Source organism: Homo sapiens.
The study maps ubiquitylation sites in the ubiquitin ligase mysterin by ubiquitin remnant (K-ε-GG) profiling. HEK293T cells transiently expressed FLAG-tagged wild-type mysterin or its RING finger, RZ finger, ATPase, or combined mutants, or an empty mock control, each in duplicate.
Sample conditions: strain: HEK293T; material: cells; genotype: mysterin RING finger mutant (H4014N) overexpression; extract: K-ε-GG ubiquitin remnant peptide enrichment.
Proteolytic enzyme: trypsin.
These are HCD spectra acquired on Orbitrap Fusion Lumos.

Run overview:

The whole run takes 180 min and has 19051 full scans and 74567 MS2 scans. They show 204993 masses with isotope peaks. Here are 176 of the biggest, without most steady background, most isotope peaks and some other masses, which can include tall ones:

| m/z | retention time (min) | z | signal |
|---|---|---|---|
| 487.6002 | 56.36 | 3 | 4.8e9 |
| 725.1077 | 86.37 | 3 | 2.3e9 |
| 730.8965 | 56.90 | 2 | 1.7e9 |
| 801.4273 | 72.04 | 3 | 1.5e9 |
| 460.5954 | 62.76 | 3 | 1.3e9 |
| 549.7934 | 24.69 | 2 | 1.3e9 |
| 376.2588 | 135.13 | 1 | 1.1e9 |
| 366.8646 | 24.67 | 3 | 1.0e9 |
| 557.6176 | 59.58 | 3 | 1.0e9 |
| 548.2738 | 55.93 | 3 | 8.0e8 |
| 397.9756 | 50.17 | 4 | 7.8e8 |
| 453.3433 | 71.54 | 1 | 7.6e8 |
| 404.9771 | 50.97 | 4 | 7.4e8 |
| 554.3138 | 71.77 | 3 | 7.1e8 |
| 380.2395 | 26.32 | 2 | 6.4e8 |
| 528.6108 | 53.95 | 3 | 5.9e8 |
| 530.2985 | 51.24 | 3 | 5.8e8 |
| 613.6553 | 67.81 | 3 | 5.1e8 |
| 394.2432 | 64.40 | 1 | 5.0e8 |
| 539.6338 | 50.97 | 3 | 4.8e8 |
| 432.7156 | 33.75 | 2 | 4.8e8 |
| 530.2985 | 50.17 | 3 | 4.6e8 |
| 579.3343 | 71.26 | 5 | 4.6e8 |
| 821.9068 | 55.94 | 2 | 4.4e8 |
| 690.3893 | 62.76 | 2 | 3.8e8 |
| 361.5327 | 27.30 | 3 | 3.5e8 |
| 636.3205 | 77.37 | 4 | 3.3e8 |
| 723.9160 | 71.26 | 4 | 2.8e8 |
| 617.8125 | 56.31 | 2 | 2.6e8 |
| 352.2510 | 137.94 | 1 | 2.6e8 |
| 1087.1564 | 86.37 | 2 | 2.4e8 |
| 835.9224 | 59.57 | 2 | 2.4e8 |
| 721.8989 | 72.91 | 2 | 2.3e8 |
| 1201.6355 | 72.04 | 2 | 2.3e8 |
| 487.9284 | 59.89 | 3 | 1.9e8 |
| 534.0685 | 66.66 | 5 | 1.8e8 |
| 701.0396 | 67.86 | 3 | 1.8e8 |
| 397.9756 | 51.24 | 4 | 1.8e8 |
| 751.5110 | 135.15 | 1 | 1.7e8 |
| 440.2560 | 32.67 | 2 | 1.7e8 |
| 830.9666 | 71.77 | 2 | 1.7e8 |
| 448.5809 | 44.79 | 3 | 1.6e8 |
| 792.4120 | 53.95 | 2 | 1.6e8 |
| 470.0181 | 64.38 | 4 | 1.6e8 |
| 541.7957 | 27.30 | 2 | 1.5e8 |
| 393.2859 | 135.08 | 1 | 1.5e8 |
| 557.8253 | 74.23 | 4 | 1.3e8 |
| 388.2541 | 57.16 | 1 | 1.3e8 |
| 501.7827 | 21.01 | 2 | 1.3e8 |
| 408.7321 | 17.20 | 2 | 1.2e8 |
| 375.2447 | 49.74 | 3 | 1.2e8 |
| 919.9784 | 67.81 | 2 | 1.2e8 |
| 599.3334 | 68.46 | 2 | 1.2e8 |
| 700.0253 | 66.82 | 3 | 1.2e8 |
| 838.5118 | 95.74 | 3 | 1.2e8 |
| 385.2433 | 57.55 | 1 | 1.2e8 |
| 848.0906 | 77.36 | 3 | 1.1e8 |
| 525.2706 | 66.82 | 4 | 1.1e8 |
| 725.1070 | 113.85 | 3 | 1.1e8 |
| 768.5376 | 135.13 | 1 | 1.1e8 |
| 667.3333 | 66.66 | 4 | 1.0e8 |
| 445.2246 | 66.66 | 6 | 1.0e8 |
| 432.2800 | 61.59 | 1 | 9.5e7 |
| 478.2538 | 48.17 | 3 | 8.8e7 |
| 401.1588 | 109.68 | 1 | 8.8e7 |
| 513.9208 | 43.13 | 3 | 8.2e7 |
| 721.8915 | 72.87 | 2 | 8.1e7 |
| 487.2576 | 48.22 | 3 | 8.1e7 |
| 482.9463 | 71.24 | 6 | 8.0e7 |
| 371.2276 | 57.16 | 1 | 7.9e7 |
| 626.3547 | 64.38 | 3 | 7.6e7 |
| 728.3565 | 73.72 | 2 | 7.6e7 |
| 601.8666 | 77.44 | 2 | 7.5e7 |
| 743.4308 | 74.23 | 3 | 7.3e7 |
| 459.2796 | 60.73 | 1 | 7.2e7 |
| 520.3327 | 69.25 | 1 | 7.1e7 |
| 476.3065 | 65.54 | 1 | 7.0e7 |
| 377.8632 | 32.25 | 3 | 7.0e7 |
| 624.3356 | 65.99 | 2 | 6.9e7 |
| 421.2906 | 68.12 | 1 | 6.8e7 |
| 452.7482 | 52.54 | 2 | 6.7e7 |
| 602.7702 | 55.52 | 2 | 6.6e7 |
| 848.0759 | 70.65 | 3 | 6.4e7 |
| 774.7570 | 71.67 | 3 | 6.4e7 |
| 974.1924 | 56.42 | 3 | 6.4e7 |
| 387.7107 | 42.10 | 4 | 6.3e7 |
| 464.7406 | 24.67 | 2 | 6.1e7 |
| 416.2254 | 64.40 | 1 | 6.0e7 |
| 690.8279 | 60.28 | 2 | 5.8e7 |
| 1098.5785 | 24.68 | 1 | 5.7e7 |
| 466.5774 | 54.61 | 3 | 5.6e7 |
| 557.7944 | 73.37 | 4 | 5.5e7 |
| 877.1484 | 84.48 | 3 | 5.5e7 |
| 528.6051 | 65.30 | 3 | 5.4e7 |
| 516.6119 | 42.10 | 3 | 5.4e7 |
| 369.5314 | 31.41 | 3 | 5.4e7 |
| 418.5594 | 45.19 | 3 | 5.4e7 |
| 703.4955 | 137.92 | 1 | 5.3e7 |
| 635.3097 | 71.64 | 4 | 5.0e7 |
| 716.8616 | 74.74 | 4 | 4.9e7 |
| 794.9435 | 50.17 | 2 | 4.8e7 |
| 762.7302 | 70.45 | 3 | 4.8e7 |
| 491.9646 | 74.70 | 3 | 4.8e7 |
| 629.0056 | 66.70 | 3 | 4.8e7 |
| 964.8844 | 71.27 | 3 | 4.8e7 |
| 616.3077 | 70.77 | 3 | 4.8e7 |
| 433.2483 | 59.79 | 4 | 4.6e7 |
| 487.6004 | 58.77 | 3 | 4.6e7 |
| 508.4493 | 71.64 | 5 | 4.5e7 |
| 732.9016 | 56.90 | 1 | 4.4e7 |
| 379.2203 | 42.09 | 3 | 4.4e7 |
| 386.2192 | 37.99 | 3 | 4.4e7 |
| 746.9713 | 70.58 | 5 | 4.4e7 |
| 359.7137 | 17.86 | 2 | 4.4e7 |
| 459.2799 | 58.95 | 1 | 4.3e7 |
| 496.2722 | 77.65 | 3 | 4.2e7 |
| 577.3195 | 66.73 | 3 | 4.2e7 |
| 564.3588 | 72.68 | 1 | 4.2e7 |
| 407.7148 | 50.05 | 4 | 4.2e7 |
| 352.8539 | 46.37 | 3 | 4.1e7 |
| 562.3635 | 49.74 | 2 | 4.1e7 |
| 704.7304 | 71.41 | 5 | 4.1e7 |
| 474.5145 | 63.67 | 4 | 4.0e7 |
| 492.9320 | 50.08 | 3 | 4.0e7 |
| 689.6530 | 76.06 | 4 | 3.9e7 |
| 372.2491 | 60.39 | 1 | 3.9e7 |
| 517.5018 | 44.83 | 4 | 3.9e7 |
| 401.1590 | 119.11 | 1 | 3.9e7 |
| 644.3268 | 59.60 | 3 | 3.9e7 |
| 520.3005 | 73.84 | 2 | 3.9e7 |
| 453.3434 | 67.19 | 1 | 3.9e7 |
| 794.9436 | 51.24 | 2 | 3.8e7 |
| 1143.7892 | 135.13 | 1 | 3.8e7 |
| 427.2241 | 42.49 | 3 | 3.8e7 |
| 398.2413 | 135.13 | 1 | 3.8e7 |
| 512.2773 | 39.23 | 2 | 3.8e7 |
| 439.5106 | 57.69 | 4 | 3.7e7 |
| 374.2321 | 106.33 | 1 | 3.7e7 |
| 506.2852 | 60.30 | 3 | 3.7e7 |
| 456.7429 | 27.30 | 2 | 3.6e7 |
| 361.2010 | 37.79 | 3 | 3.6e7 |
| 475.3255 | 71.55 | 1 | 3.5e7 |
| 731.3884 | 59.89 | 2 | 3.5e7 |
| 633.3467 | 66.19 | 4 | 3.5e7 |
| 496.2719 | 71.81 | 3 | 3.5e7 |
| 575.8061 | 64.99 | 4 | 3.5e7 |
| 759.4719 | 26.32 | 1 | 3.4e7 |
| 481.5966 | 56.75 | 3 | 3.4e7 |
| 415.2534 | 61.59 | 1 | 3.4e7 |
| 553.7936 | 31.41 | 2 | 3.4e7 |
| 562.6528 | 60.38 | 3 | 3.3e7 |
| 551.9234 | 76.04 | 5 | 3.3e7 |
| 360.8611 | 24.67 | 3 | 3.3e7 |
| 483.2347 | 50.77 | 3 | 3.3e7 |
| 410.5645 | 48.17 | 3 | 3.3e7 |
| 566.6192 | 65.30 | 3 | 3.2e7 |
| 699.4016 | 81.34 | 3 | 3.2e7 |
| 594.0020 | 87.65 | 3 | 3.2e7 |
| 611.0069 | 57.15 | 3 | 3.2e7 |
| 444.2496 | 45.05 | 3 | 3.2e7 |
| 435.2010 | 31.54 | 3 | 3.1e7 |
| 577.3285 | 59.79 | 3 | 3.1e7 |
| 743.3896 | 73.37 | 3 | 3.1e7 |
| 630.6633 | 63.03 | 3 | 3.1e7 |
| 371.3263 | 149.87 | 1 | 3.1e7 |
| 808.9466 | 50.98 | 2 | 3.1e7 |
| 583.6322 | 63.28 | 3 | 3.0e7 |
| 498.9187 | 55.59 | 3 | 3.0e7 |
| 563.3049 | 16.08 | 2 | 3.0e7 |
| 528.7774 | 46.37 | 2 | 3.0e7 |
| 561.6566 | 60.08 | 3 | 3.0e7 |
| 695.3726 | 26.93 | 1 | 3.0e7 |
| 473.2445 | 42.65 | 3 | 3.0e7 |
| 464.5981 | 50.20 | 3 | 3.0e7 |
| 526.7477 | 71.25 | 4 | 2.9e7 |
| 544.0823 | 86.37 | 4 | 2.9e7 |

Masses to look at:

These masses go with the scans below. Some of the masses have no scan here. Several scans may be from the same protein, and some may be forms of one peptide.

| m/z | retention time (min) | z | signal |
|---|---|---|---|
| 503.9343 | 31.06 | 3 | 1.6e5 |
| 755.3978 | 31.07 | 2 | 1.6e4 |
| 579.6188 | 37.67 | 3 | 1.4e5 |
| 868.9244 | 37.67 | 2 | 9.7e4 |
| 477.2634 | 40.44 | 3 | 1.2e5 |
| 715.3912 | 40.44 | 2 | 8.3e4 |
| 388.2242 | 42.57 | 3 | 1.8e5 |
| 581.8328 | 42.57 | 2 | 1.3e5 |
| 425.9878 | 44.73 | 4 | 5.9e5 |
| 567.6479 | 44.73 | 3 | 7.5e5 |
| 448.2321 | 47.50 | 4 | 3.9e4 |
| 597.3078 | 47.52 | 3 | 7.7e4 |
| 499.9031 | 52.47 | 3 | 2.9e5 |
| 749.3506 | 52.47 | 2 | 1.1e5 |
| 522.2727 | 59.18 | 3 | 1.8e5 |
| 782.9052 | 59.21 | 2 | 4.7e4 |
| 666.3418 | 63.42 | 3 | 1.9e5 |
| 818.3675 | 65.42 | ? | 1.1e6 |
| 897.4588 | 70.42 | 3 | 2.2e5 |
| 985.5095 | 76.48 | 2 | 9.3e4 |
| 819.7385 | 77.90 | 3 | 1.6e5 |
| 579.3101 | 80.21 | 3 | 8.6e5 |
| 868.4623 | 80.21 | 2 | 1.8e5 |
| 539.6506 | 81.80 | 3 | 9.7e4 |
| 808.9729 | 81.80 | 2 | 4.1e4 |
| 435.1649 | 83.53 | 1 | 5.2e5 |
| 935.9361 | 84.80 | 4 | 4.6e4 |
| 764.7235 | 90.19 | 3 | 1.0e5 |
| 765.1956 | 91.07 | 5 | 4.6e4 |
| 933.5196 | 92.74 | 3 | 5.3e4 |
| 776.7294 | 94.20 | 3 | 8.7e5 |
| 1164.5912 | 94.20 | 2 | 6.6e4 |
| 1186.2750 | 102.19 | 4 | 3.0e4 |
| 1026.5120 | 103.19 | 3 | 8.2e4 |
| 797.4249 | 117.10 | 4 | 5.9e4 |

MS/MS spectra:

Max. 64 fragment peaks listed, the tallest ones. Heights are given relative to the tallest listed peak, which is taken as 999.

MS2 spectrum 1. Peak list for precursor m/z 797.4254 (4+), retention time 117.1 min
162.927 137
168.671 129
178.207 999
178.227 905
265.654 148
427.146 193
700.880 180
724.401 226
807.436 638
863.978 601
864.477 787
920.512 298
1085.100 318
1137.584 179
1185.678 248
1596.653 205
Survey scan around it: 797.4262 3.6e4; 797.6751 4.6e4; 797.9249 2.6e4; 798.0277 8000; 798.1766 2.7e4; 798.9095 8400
Ion assignments: 807.436 -> y(14) 2+; 863.978 -> y(15) 2+ +L; 920.512 -> y(16) 2+ +I; 1085.100 -> y(18) 2+ +SK[+114.0429]; 427.146 -> b(4)-NH3; 864.477 -> y(15) 2+ isotope
First choice: QGEEVFQSLSK[+114.0429]ILDVASLEVLNEVNRR
P(correct): 0.60
From: Stalled ribosome sensor GCN1 (GCN1, Q92616), if the peptide is right

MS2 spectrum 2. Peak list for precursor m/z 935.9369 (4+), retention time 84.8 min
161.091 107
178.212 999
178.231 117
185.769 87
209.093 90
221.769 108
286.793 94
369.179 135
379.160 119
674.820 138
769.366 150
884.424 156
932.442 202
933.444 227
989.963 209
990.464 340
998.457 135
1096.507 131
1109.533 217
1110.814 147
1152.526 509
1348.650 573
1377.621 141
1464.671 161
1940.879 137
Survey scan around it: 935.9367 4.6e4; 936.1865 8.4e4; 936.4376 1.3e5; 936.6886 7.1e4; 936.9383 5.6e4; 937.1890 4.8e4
Ion assignments: 769.366 -> y(7); 932.442 -> y(8) +Y; 1152.526 -> y(10) +GY; 1348.650 -> y(12) +PV; 674.820 -> y(12) 2+; 1109.533 -> y(27) 3+; 989.963 -> b(16) 2+; 209.093 -> b(2)-H2O; 1377.621 -> b(12)-H2O; 369.179 -> int(DPVG); 933.444 -> y(8) isotope; 990.464 -> b(16) 2+ isotope
First choice: EPTSPPFRPC[+57.0215]PEPDEK[+114.0429]LWDPVGYYYSDGSLK
P(correct): 0.60
From: Semaphorin-4C (SEMA4C, Q9C0C4), if the peptide is right

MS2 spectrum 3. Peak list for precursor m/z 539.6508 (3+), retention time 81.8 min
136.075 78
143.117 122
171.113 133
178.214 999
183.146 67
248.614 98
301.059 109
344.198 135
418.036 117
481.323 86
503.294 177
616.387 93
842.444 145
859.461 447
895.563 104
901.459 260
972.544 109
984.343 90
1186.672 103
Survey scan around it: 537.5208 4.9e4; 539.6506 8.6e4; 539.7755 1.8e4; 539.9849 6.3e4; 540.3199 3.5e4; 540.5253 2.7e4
Ion assignments: 503.294 -> y(3) +NK[+114.0429]K; 616.387 -> y(4) +I; 859.461 -> y(6) +NE; 972.544 -> y(7) +I; 1186.672 -> y(9) +TL; 171.113 -> b(2) +VA; 842.444 -> y(6)-NH3; 143.117 -> a(2)
First choice: VAIFTLINEINK[+114.0429]K
P(correct): 0.95
From: E3 ubiquitin-protein ligase TRIM33 (TRIM33, Q9UPN9)

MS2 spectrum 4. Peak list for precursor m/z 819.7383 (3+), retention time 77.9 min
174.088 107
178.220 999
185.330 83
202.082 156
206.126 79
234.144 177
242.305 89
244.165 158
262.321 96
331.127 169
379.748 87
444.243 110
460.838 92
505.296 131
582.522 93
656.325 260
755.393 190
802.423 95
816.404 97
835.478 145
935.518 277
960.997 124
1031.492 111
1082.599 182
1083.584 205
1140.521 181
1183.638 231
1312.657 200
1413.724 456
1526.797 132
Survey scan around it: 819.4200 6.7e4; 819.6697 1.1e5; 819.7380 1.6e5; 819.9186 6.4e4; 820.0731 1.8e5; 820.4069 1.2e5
Ion assignments: 234.144 -> y(2) +SK; 505.296 -> y(5) +SAI; 935.518 -> y(8) +TSK[+114.0429]; 1082.599 -> y(9) +F; 1183.638 -> y(10) +T; 1312.657 -> y(11) +E; 1413.724 -> y(12) +T; 1526.797 -> y(13) +I; 202.082 -> b(2) +NS; 331.127 -> b(3) +E; 755.393 -> y(13)-NH3 2+; 174.088 -> a(2)
First choice: NSEGEATELITETFTSK[+114.0429]SAISK
P(correct): 0.90
From: General transcription and DNA repair factor IIH helicase/translocase subunit XPB (ERCC3, P19447)

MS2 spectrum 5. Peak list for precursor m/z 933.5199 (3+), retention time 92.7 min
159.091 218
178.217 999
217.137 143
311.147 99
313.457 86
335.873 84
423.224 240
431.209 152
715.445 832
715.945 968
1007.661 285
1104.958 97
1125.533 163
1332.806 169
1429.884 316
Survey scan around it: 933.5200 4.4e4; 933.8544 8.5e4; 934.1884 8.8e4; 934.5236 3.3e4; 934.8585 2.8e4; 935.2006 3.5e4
Ion assignments: 1007.661 -> y(9); 1332.806 -> y(12) +PLD; 1429.884 -> y(13) +P; 715.445 -> y(13) 2+; 431.209 -> b(3) +MIW; 217.137 -> a(2); 423.224 -> int(DPLP); 159.091 -> W immonium; 715.945 -> y(13) 2+ isotope
First choice: MIWWANK[+114.0429]DPLPPLDPQAIKPILK
P(correct): 0.60
From: Stalled ribosome sensor GCN1 (GCN1, Q92616), if the peptide is right

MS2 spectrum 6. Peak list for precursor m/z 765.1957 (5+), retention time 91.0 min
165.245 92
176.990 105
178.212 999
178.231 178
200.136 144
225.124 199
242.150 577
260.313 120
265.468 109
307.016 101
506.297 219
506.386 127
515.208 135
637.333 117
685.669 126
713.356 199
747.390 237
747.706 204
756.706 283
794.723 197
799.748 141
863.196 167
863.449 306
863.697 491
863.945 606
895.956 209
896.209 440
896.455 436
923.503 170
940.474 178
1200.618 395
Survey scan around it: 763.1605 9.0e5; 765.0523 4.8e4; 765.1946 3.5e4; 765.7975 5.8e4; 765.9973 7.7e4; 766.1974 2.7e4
Ion assignments: 506.297 -> y(4); 1200.618 -> y(10); 895.956 -> y(16) 2+; 242.150 -> b(2) +LQ; 940.474 -> b(7); 225.124 -> b(2)-NH3; 896.455 -> y(16) 2+ isotope
First choice: LQMPLK[+114.0429]DDHTSRPLWVAPDGHIFLEAFSPVYK
P(correct): 0.60
From: General transcription and DNA repair factor IIH helicase/translocase subunit XPB (ERCC3, P19447), if the peptide is right

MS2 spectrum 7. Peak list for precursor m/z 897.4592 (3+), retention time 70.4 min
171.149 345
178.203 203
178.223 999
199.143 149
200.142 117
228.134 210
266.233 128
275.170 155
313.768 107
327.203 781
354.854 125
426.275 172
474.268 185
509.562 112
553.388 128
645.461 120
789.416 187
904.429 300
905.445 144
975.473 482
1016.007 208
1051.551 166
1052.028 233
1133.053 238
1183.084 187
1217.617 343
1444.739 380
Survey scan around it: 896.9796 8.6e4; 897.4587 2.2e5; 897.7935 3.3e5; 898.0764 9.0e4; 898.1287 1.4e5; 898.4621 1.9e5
Ion assignments: 275.170 -> y(3) +AGK; 474.268 -> y(5) +AQ; 789.416 -> y(8) +SEV; 904.429 -> y(9) +D; 975.473 -> y(10) +A; 1217.617 -> y(11) +K[+114.0429]; 1444.739 -> y(13) +NL; 1016.007 -> y(18) 2+; 1133.053 -> y(20) 2+ +YA; 199.143 -> b(2) +VV; 327.203 -> b(3) +Q; 426.275 -> b(4) +V; 171.149 -> a(2); 200.142 -> int(VQ-CO); 228.134 -> int(VQ)
First choice: VVQVYADTQEINLK[+114.0429]ADSEVAQAGK
P(correct): 0.90
From: E3 ubiquitin-protein ligase TRIM33 (TRIM33, Q9UPN9)

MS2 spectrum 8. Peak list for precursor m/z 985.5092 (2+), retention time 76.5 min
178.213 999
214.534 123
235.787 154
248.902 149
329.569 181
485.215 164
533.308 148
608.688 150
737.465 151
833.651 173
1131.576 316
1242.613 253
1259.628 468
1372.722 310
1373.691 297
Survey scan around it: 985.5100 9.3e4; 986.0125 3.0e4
Ion assignments: 533.308 -> y(5); 1131.576 -> y(10); 1259.628 -> y(11) +Q; 1372.722 -> y(12) +L; 485.215 -> b(3) +[-17.0265]-QMK[+114.0429]; 1242.613 -> y(11)-NH3
First choice: [-17.0265]-QMK[+114.0429]LLQQQNDITGLSR
P(correct): 0.90
From: E3 ubiquitin-protein ligase TRIM33 (TRIM33, Q9UPN9)

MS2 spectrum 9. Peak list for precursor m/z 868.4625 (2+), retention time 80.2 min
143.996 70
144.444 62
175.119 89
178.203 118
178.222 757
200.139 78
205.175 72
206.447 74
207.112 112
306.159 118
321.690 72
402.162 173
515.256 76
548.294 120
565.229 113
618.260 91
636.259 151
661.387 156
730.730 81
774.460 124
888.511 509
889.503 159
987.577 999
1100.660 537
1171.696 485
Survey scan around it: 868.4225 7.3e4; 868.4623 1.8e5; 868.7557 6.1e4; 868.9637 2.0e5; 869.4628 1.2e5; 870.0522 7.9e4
Ion assignments: 175.119 -> y(1) +R; 306.159 -> y(2) +M; 548.294 -> y(3) +K[+114.0429]; 661.387 -> y(4) +L; 774.460 -> y(5) +L; 888.511 -> y(6) +N; 987.577 -> y(7) +V; 1100.660 -> y(8) +I; 1171.696 -> y(9) +A; 565.229 -> b(5); 636.259 -> b(6) +A; 618.260 -> b(6)-H2O; 207.112 -> a(2); 402.162 -> int(SDQA)
First choice: AYSDQAIVNLLK[+114.0429]MR
P(correct): 0.99
From: Stalled ribosome sensor GCN1 (GCN1, Q92616)

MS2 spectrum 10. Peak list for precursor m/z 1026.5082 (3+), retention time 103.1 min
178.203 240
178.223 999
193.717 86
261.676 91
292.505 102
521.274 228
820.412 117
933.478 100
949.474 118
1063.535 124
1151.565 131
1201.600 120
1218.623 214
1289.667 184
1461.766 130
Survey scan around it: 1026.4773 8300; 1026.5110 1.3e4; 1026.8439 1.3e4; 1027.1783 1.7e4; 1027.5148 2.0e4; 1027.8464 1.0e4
Ion assignments: 521.274 -> y(4); 820.412 -> y(7) +ADL; 949.474 -> y(8) +E; 1218.623 -> y(11) +GVL; 1289.667 -> y(12) +A; 1201.600 -> y(11)-NH3
First choice: VGEK[+114.0429]SAC[+57.0215]SLESNLEGLAGVLEADLPNYK
P(correct): 0.60
From: Nuclear cap-binding protein subunit 1 (NCBP1, Q09161), if the peptide is right

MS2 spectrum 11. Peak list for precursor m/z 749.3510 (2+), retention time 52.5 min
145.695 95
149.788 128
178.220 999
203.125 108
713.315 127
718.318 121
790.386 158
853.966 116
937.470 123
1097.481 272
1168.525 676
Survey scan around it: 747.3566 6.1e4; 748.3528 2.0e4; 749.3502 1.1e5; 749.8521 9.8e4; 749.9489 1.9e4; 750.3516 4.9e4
Ion assignments: 790.386 -> y(7); 937.470 -> y(8) +F; 1097.481 -> y(9) +C[+57.0215]; 1168.525 -> y(10) +A
First choice: SK[+114.0429]AC[+57.0215]FGAENLMR
P(correct): 0.90
From: Guanine nucleotide-binding protein-like 3-like protein (GNL3L, Q9NVN8)

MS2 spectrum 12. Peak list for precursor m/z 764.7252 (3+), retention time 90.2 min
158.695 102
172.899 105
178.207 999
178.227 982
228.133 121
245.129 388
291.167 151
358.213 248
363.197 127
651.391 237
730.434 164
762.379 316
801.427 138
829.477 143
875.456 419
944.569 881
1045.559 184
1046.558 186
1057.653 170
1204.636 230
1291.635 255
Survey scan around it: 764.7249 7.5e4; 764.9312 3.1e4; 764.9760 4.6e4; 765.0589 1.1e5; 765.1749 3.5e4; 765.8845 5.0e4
Ion assignments: 291.167 -> y(3) +SGK; 762.379 -> y(7); 875.456 -> y(8) +L; 1045.559 -> y(10) +AV; 228.133 -> b(3) +GGL; 801.427 -> b(15) 2+; 1046.558 -> y(10) isotope
First choice: GGLYSQEQAAK[+114.0429]AVLADWVSGK
P(correct): 0.90
From: Guanine nucleotide-binding protein-like 3-like protein (GNL3L, Q9NVN8)

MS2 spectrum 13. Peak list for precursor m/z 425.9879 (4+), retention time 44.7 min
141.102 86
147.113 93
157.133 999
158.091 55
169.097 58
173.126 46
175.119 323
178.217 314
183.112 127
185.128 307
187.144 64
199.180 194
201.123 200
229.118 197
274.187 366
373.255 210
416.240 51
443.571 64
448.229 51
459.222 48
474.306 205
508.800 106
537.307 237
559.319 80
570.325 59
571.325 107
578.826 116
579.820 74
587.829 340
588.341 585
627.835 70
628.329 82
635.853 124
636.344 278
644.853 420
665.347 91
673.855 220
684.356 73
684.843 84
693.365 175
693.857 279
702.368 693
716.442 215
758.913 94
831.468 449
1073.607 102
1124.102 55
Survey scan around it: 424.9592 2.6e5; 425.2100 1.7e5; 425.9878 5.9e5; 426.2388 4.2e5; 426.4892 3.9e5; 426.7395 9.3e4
Ion assignments: 175.119 -> y(1) +R; 274.187 -> y(2) +V; 373.255 -> y(3) +V; 474.306 -> y(4) +T; 588.341 -> y(5) +N; 716.442 -> y(6) +K; 831.468 -> y(7) +D; 416.240 -> y(7) 2+; 1073.607 -> y(8) +K[+114.0429]; 537.307 -> y(8) 2+; 587.829 -> y(9) 2+ +T; 644.853 -> y(10) 2+ +N; 702.368 -> y(11) 2+ +D; 758.913 -> y(12) 2+ +L; 185.128 -> b(2) +AL; 628.329 -> b(6); 443.571 -> b(11) 3+; 158.091 -> y(1)-NH3; 570.325 -> y(5)-H2O; 571.325 -> y(5)-NH3; 578.826 -> y(9)-H2O 2+; 635.853 -> y(10)-H2O 2+; 636.344 -> y(10)-NH3 2+; 693.365 -> y(11)-H2O 2+; 693.857 -> y(11)-NH3 2+; 157.133 -> a(2); 183.112 -> int(TV-H2O); 201.123 -> int(TV); 229.118 -> int(LD); 459.222 -> int(TK[+114.0429]D)
First choice: ALLDNTK[+114.0429]DKNTVVR
P(correct): 0.99
From: Stalled ribosome sensor GCN1 (GCN1, Q92616)

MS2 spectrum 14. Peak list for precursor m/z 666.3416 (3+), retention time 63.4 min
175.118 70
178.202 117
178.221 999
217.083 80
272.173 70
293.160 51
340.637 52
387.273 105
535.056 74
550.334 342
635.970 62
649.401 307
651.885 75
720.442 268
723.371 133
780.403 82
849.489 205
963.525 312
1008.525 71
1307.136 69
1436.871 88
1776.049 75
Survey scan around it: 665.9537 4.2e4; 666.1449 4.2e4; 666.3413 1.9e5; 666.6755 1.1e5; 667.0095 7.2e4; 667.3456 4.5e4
Ion assignments: 175.118 -> y(1) +R; 387.273 -> y(3) +LV; 550.334 -> y(4) +Y; 649.401 -> y(5) +V; 720.442 -> y(6) +A; 849.489 -> y(7) +E; 963.525 -> y(8) +N; 217.083 -> b(2) +ES
First choice: ESLK[+114.0429]ANNYNEAVYLVR
P(correct): 0.99
From: Nuclear cap-binding protein subunit 1 (NCBP1, Q09161)

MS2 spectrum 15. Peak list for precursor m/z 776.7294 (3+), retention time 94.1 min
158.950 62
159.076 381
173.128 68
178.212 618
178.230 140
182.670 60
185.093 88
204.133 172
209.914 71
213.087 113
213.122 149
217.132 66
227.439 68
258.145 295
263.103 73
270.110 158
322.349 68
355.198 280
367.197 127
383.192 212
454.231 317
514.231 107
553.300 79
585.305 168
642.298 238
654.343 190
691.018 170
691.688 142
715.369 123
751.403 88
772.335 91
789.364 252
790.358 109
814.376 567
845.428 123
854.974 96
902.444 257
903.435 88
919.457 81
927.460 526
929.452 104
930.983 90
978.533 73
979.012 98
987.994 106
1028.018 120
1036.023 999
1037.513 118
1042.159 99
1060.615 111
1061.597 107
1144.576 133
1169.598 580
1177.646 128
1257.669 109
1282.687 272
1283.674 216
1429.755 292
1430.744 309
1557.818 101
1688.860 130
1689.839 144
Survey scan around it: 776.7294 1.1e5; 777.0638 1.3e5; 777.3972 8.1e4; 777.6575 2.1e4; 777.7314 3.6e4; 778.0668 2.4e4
Ion assignments: 204.133 -> y(2) +GK; 367.197 -> y(3) +Y; 454.231 -> y(4) +S; 553.300 -> y(5) +V; 654.343 -> y(6) +T; 814.376 -> y(7) +C[+57.0215]; 927.460 -> y(8) +L; 1169.598 -> y(9) +K[+114.0429]; 585.305 -> y(9) 2+; 1282.687 -> y(10) +I; 1429.755 -> y(11) +F; 715.369 -> y(11) 2+; 1557.818 -> y(12) +Q; 1688.860 -> y(13) +M; 1036.023 -> y(17) 2+; 691.018 -> y(17) 3+; 159.076 -> b(2) +TG; 258.145 -> b(3) +V; 355.198 -> b(4) +P; 929.452 -> b(16)-NH3 2+; 185.093 -> int(PD-CO); 213.087 -> int(PD); 270.110 -> int(PDG); 383.192 -> int(PDGI); 514.231 -> int(PDGIM)
First choice: TGVPDGIMQFIK[+114.0429]LC[+57.0215]TVSYGK
P(correct): 0.99
From: General transcription and DNA repair factor IIH helicase/translocase subunit XPB (ERCC3, P19447)

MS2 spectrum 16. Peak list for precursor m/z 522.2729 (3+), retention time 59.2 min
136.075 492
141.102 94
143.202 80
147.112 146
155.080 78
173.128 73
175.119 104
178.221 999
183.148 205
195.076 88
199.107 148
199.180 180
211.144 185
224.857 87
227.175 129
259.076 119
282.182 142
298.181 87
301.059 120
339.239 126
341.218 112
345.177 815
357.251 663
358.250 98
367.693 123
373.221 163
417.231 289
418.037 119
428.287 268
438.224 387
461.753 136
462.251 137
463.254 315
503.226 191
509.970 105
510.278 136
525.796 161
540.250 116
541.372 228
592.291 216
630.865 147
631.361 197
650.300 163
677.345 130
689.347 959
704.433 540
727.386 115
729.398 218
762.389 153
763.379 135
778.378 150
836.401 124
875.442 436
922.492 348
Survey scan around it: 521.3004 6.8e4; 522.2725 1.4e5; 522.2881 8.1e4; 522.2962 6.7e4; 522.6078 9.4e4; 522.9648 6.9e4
Ion assignments: 147.112 -> y(1) +K; 463.254 -> y(4) +SQT; 592.291 -> y(5) +E; 689.347 -> y(6) +P; 345.177 -> y(6) 2+; 836.401 -> y(7) +F; 227.175 -> b(2) +LL; 729.398 -> b(5) +K[+114.0429]ME; 199.180 -> a(2); 503.226 -> int(K[+114.0429]ME); 650.300 -> int(K[+114.0429]MEF)
First choice: LLK[+114.0429]MEFPESQTK
P(correct): 0.99
From: Pre-mRNA-splicing factor CWC22 homolog (CWC22, Q9HCG8)

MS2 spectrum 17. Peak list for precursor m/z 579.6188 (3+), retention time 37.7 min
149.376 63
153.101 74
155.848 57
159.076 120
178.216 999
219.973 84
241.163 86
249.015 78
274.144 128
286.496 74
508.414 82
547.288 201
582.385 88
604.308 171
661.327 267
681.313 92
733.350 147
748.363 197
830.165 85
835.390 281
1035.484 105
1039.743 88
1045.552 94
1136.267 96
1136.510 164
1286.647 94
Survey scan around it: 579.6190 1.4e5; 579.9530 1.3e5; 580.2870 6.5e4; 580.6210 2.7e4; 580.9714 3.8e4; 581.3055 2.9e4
Ion assignments: 547.288 -> y(5); 274.144 -> y(5) 2+; 604.308 -> y(6) +G; 661.327 -> y(7) +G; 748.363 -> y(8) +S; 835.390 -> y(9) +S; 1035.484 -> y(11) +AE; 1136.510 -> y(12) +T; 733.350 -> y(14) 2+ +SK[+114.0429]; 159.076 -> b(2) +SA; 681.313 -> y(13)-NH3 2+
First choice: SAISK[+114.0429]TAESSGGPSTSR
P(correct): 0.99
From: General transcription and DNA repair factor IIH helicase/translocase subunit XPB (ERCC3, P19447)

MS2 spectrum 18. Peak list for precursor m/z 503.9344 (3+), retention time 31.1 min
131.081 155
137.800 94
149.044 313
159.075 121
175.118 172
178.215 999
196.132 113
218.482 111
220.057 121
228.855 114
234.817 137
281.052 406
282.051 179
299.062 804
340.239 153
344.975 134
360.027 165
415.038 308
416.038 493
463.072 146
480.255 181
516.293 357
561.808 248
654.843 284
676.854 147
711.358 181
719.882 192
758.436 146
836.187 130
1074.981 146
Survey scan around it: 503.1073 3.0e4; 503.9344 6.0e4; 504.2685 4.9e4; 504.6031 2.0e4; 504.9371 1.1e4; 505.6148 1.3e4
Ion assignments: 175.118 -> y(1) +R; 516.293 -> y(4) +NLN; 758.436 -> y(5) +K[+114.0429]; 561.808 -> y(8) 2+ +HQV; 719.882 -> y(11) 2+ +STQ; 480.255 -> y(11) 3+; 159.075 -> b(2) +AS; 711.358 -> y(11)-NH3 2+; 131.081 -> a(2)
First choice: ASTQHQVK[+114.0429]NLNR
P(correct): 0.99
From: Guanine nucleotide-binding protein-like 3-like protein (GNL3L, Q9NVN8)

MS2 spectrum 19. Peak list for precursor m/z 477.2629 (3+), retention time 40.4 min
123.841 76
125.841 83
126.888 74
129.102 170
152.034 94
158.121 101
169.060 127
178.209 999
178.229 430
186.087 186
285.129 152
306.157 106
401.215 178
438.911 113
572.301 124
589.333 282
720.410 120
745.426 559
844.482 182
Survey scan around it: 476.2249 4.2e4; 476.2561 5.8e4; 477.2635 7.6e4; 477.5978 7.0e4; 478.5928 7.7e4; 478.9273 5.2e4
Ion assignments: 589.333 -> y(5); 745.426 -> y(7) +GV; 844.482 -> y(8) +V; 186.087 -> b(2) +GQ; 129.102 -> y(1)-H2O; 572.301 -> y(5)-NH3; 169.060 -> b(2)-NH3; 401.215 -> int(TGK[+114.0429])
First choice: GQTGK[+114.0429]VGVNTNLK
P(correct): 0.90
From: TRPM8 channel-associated factor 2 (TCAF2, A6NFQ2)

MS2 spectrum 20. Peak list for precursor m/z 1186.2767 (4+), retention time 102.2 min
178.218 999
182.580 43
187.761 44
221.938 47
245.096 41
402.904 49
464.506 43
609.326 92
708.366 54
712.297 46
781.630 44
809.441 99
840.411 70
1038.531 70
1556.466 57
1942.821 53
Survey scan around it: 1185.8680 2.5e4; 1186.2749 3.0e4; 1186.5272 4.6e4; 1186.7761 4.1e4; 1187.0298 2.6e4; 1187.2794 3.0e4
Ion assignments: 609.326 -> y(5); 809.441 -> y(7) +TV; 1038.531 -> y(9) +TQ; 840.411 -> b(7); 1942.821 -> y(32)-H2O 2+
First choice: VTDPQGK[+114.0429]SDIPMDLFDFYEQMDKDEEEEEETQTVSFEVK
P(correct): 0.45
Alternatives: VTDPQGKSDIPMDLFDFYEQMDK[+114.0429]DEEEEEETQTVSFEVK (0.10)
From: General transcription and DNA repair factor IIH helicase/translocase subunit XPB (ERCC3, P19447), if the peptide is right

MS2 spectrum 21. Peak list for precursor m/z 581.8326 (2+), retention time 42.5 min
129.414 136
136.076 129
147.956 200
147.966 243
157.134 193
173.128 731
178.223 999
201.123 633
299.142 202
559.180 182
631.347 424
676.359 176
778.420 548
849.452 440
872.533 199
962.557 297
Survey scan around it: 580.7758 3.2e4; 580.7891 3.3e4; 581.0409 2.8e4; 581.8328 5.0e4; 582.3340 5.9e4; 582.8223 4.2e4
Ion assignments: 631.347 -> y(5); 778.420 -> y(6) +F; 849.452 -> y(7) +A; 962.557 -> y(8) +I; 201.123 -> b(2) +TV; 173.128 -> a(2)
First choice: TVIAFRAQEK
P(correct): 0.85
From: ATP-binding cassette sub-family B member 5 (ABCB5, Q2M3G0)

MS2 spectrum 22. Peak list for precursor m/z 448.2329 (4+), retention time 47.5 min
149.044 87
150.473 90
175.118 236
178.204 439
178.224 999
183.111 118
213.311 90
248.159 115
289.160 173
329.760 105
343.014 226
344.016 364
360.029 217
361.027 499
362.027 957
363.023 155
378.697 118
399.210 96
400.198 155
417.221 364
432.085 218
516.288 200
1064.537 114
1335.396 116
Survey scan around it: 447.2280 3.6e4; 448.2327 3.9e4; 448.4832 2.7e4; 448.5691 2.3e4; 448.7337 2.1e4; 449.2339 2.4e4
Ion assignments: 175.118 -> y(1) +R; 289.160 -> y(2) +N; 417.221 -> y(3) +Q; 516.288 -> y(4) +V; 378.697 -> b(5) 2+; 399.210 -> y(3)-H2O; 400.198 -> y(3)-NH3
First choice: K[+114.0429]NYVHFAATQVQNR
P(correct): 0.90
From: E3 ubiquitin-protein ligase TRIM33 (TRIM33, Q9UPN9)

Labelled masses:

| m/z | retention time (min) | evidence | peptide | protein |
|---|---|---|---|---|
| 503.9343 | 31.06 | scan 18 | ASTQHQVK[+114.0429]NLNR | GNL3L |
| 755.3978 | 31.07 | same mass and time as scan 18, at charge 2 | ASTQHQVK[+114.0429]NLNR | GNL3L |
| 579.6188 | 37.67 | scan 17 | SAISK[+114.0429]TAESSGGPSTSR | ERCC3 |
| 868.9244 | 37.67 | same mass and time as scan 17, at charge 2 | SAISK[+114.0429]TAESSGGPSTSR | ERCC3 |
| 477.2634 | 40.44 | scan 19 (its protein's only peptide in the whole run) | GQTGK[+114.0429]VGVNTNLK | TCAF2 (rests on one peptide) |
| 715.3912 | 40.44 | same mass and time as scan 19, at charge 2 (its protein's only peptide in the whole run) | GQTGK[+114.0429]VGVNTNLK | TCAF2 (rests on one peptide) |
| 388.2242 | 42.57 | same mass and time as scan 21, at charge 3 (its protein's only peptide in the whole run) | TVIAFRAQEK | ABCB5 (rests on one peptide) |
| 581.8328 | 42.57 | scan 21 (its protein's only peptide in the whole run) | TVIAFRAQEK | ABCB5 (rests on one peptide) |
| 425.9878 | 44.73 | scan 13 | ALLDNTK[+114.0429]DKNTVVR | GCN1 |
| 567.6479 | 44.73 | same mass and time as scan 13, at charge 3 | ALLDNTK[+114.0429]DKNTVVR | GCN1 |
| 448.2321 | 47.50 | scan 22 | K[+114.0429]NYVHFAATQVQNR | TRIM33 |
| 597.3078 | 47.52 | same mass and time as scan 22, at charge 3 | K[+114.0429]NYVHFAATQVQNR | TRIM33 |
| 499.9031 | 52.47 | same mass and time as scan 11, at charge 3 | SK[+114.0429]AC[+57.0215]FGAENLMR | GNL3L |
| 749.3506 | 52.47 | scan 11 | SK[+114.0429]AC[+57.0215]FGAENLMR | GNL3L |
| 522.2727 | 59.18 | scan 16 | LLK[+114.0429]MEFPESQTK | CWC22 |
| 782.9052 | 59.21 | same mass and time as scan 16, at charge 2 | LLK[+114.0429]MEFPESQTK | CWC22 |
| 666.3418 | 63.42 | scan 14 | ESLK[+114.0429]ANNYNEAVYLVR | NCBP1 |
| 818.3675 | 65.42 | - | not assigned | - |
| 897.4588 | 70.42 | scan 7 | VVQVYADTQEINLK[+114.0429]ADSEVAQAGK | TRIM33 |
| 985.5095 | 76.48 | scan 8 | [-17.0265]-QMK[+114.0429]LLQQQNDITGLSR | TRIM33 |
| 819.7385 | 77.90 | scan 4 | NSEGEATELITETFTSK[+114.0429]SAISK | ERCC3 |
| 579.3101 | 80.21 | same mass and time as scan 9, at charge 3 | AYSDQAIVNLLK[+114.0429]MR | GCN1 |
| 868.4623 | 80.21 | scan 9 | AYSDQAIVNLLK[+114.0429]MR | GCN1 |
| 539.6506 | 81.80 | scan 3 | VAIFTLINEINK[+114.0429]K | TRIM33 |
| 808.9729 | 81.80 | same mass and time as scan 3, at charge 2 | VAIFTLINEINK[+114.0429]K | TRIM33 |
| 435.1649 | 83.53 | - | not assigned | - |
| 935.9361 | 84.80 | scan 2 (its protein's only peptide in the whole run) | EPTSPPFRPC[+57.0215]PEPDEK[+114.0429]LWDPVGYYYSDGSLK (uncertain) | SEMA4C, if the peptide is right (rests on one peptide) |
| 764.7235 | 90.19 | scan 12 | GGLYSQEQAAK[+114.0429]AVLADWVSGK | GNL3L |
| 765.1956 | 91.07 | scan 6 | LQMPLK[+114.0429]DDHTSRPLWVAPDGHIFLEAFSPVYK (uncertain) | ERCC3, if the peptide is right |
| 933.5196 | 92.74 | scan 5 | MIWWANK[+114.0429]DPLPPLDPQAIKPILK (uncertain) | GCN1, if the peptide is right |
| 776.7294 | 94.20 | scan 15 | TGVPDGIMQFIK[+114.0429]LC[+57.0215]TVSYGK | ERCC3 |
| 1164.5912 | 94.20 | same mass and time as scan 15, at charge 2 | TGVPDGIMQFIK[+114.0429]LC[+57.0215]TVSYGK | ERCC3 |
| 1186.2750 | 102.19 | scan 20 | VTDPQGK[+114.0429]SDIPMDLFDFYEQMDKDEEEEEETQTVSFEVK (only a guess) | ERCC3, if the peptide is right |
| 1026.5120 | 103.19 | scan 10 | VGEK[+114.0429]SAC[+57.0215]SLESNLEGLAGVLEADLPNYK (uncertain) | NCBP1, if the peptide is right |
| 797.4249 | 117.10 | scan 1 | QGEEVFQSLSK[+114.0429]ILDVASLEVLNEVNRR (uncertain) | GCN1, if the peptide is right |

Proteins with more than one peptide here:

- Scans 3, 7, 8 and 22: 4 peptides of E3 ubiquitin-protein ligase TRIM33 (TRIM33, Q9UPN9). These scans cover residues 334-347, 364-376, 392-407 and 1044-1067 of its 1127 residues.
- Scans 4, 15 and 17: 3 peptides of General transcription and DNA repair factor IIH helicase/translocase subunit XPB (ERCC3, P19447). These scans cover residues 146-165 and 201-234 of its 782 residues. Scans 6 and 20 may belong here too.
- Scans 9 and 13: 2 peptides of Stalled ribosome sensor GCN1 (GCN1, Q92616). These scans cover residues 2596-2623 of its 2671 residues. Scans 1 and 5 may belong here too.
- Scans 11, 12 and 18: 3 peptides of Guanine nucleotide-binding protein-like 3-like protein (GNL3L, Q9NVN8). These scans cover residues 201-212, 227-238 and 376-396 of its 582 residues.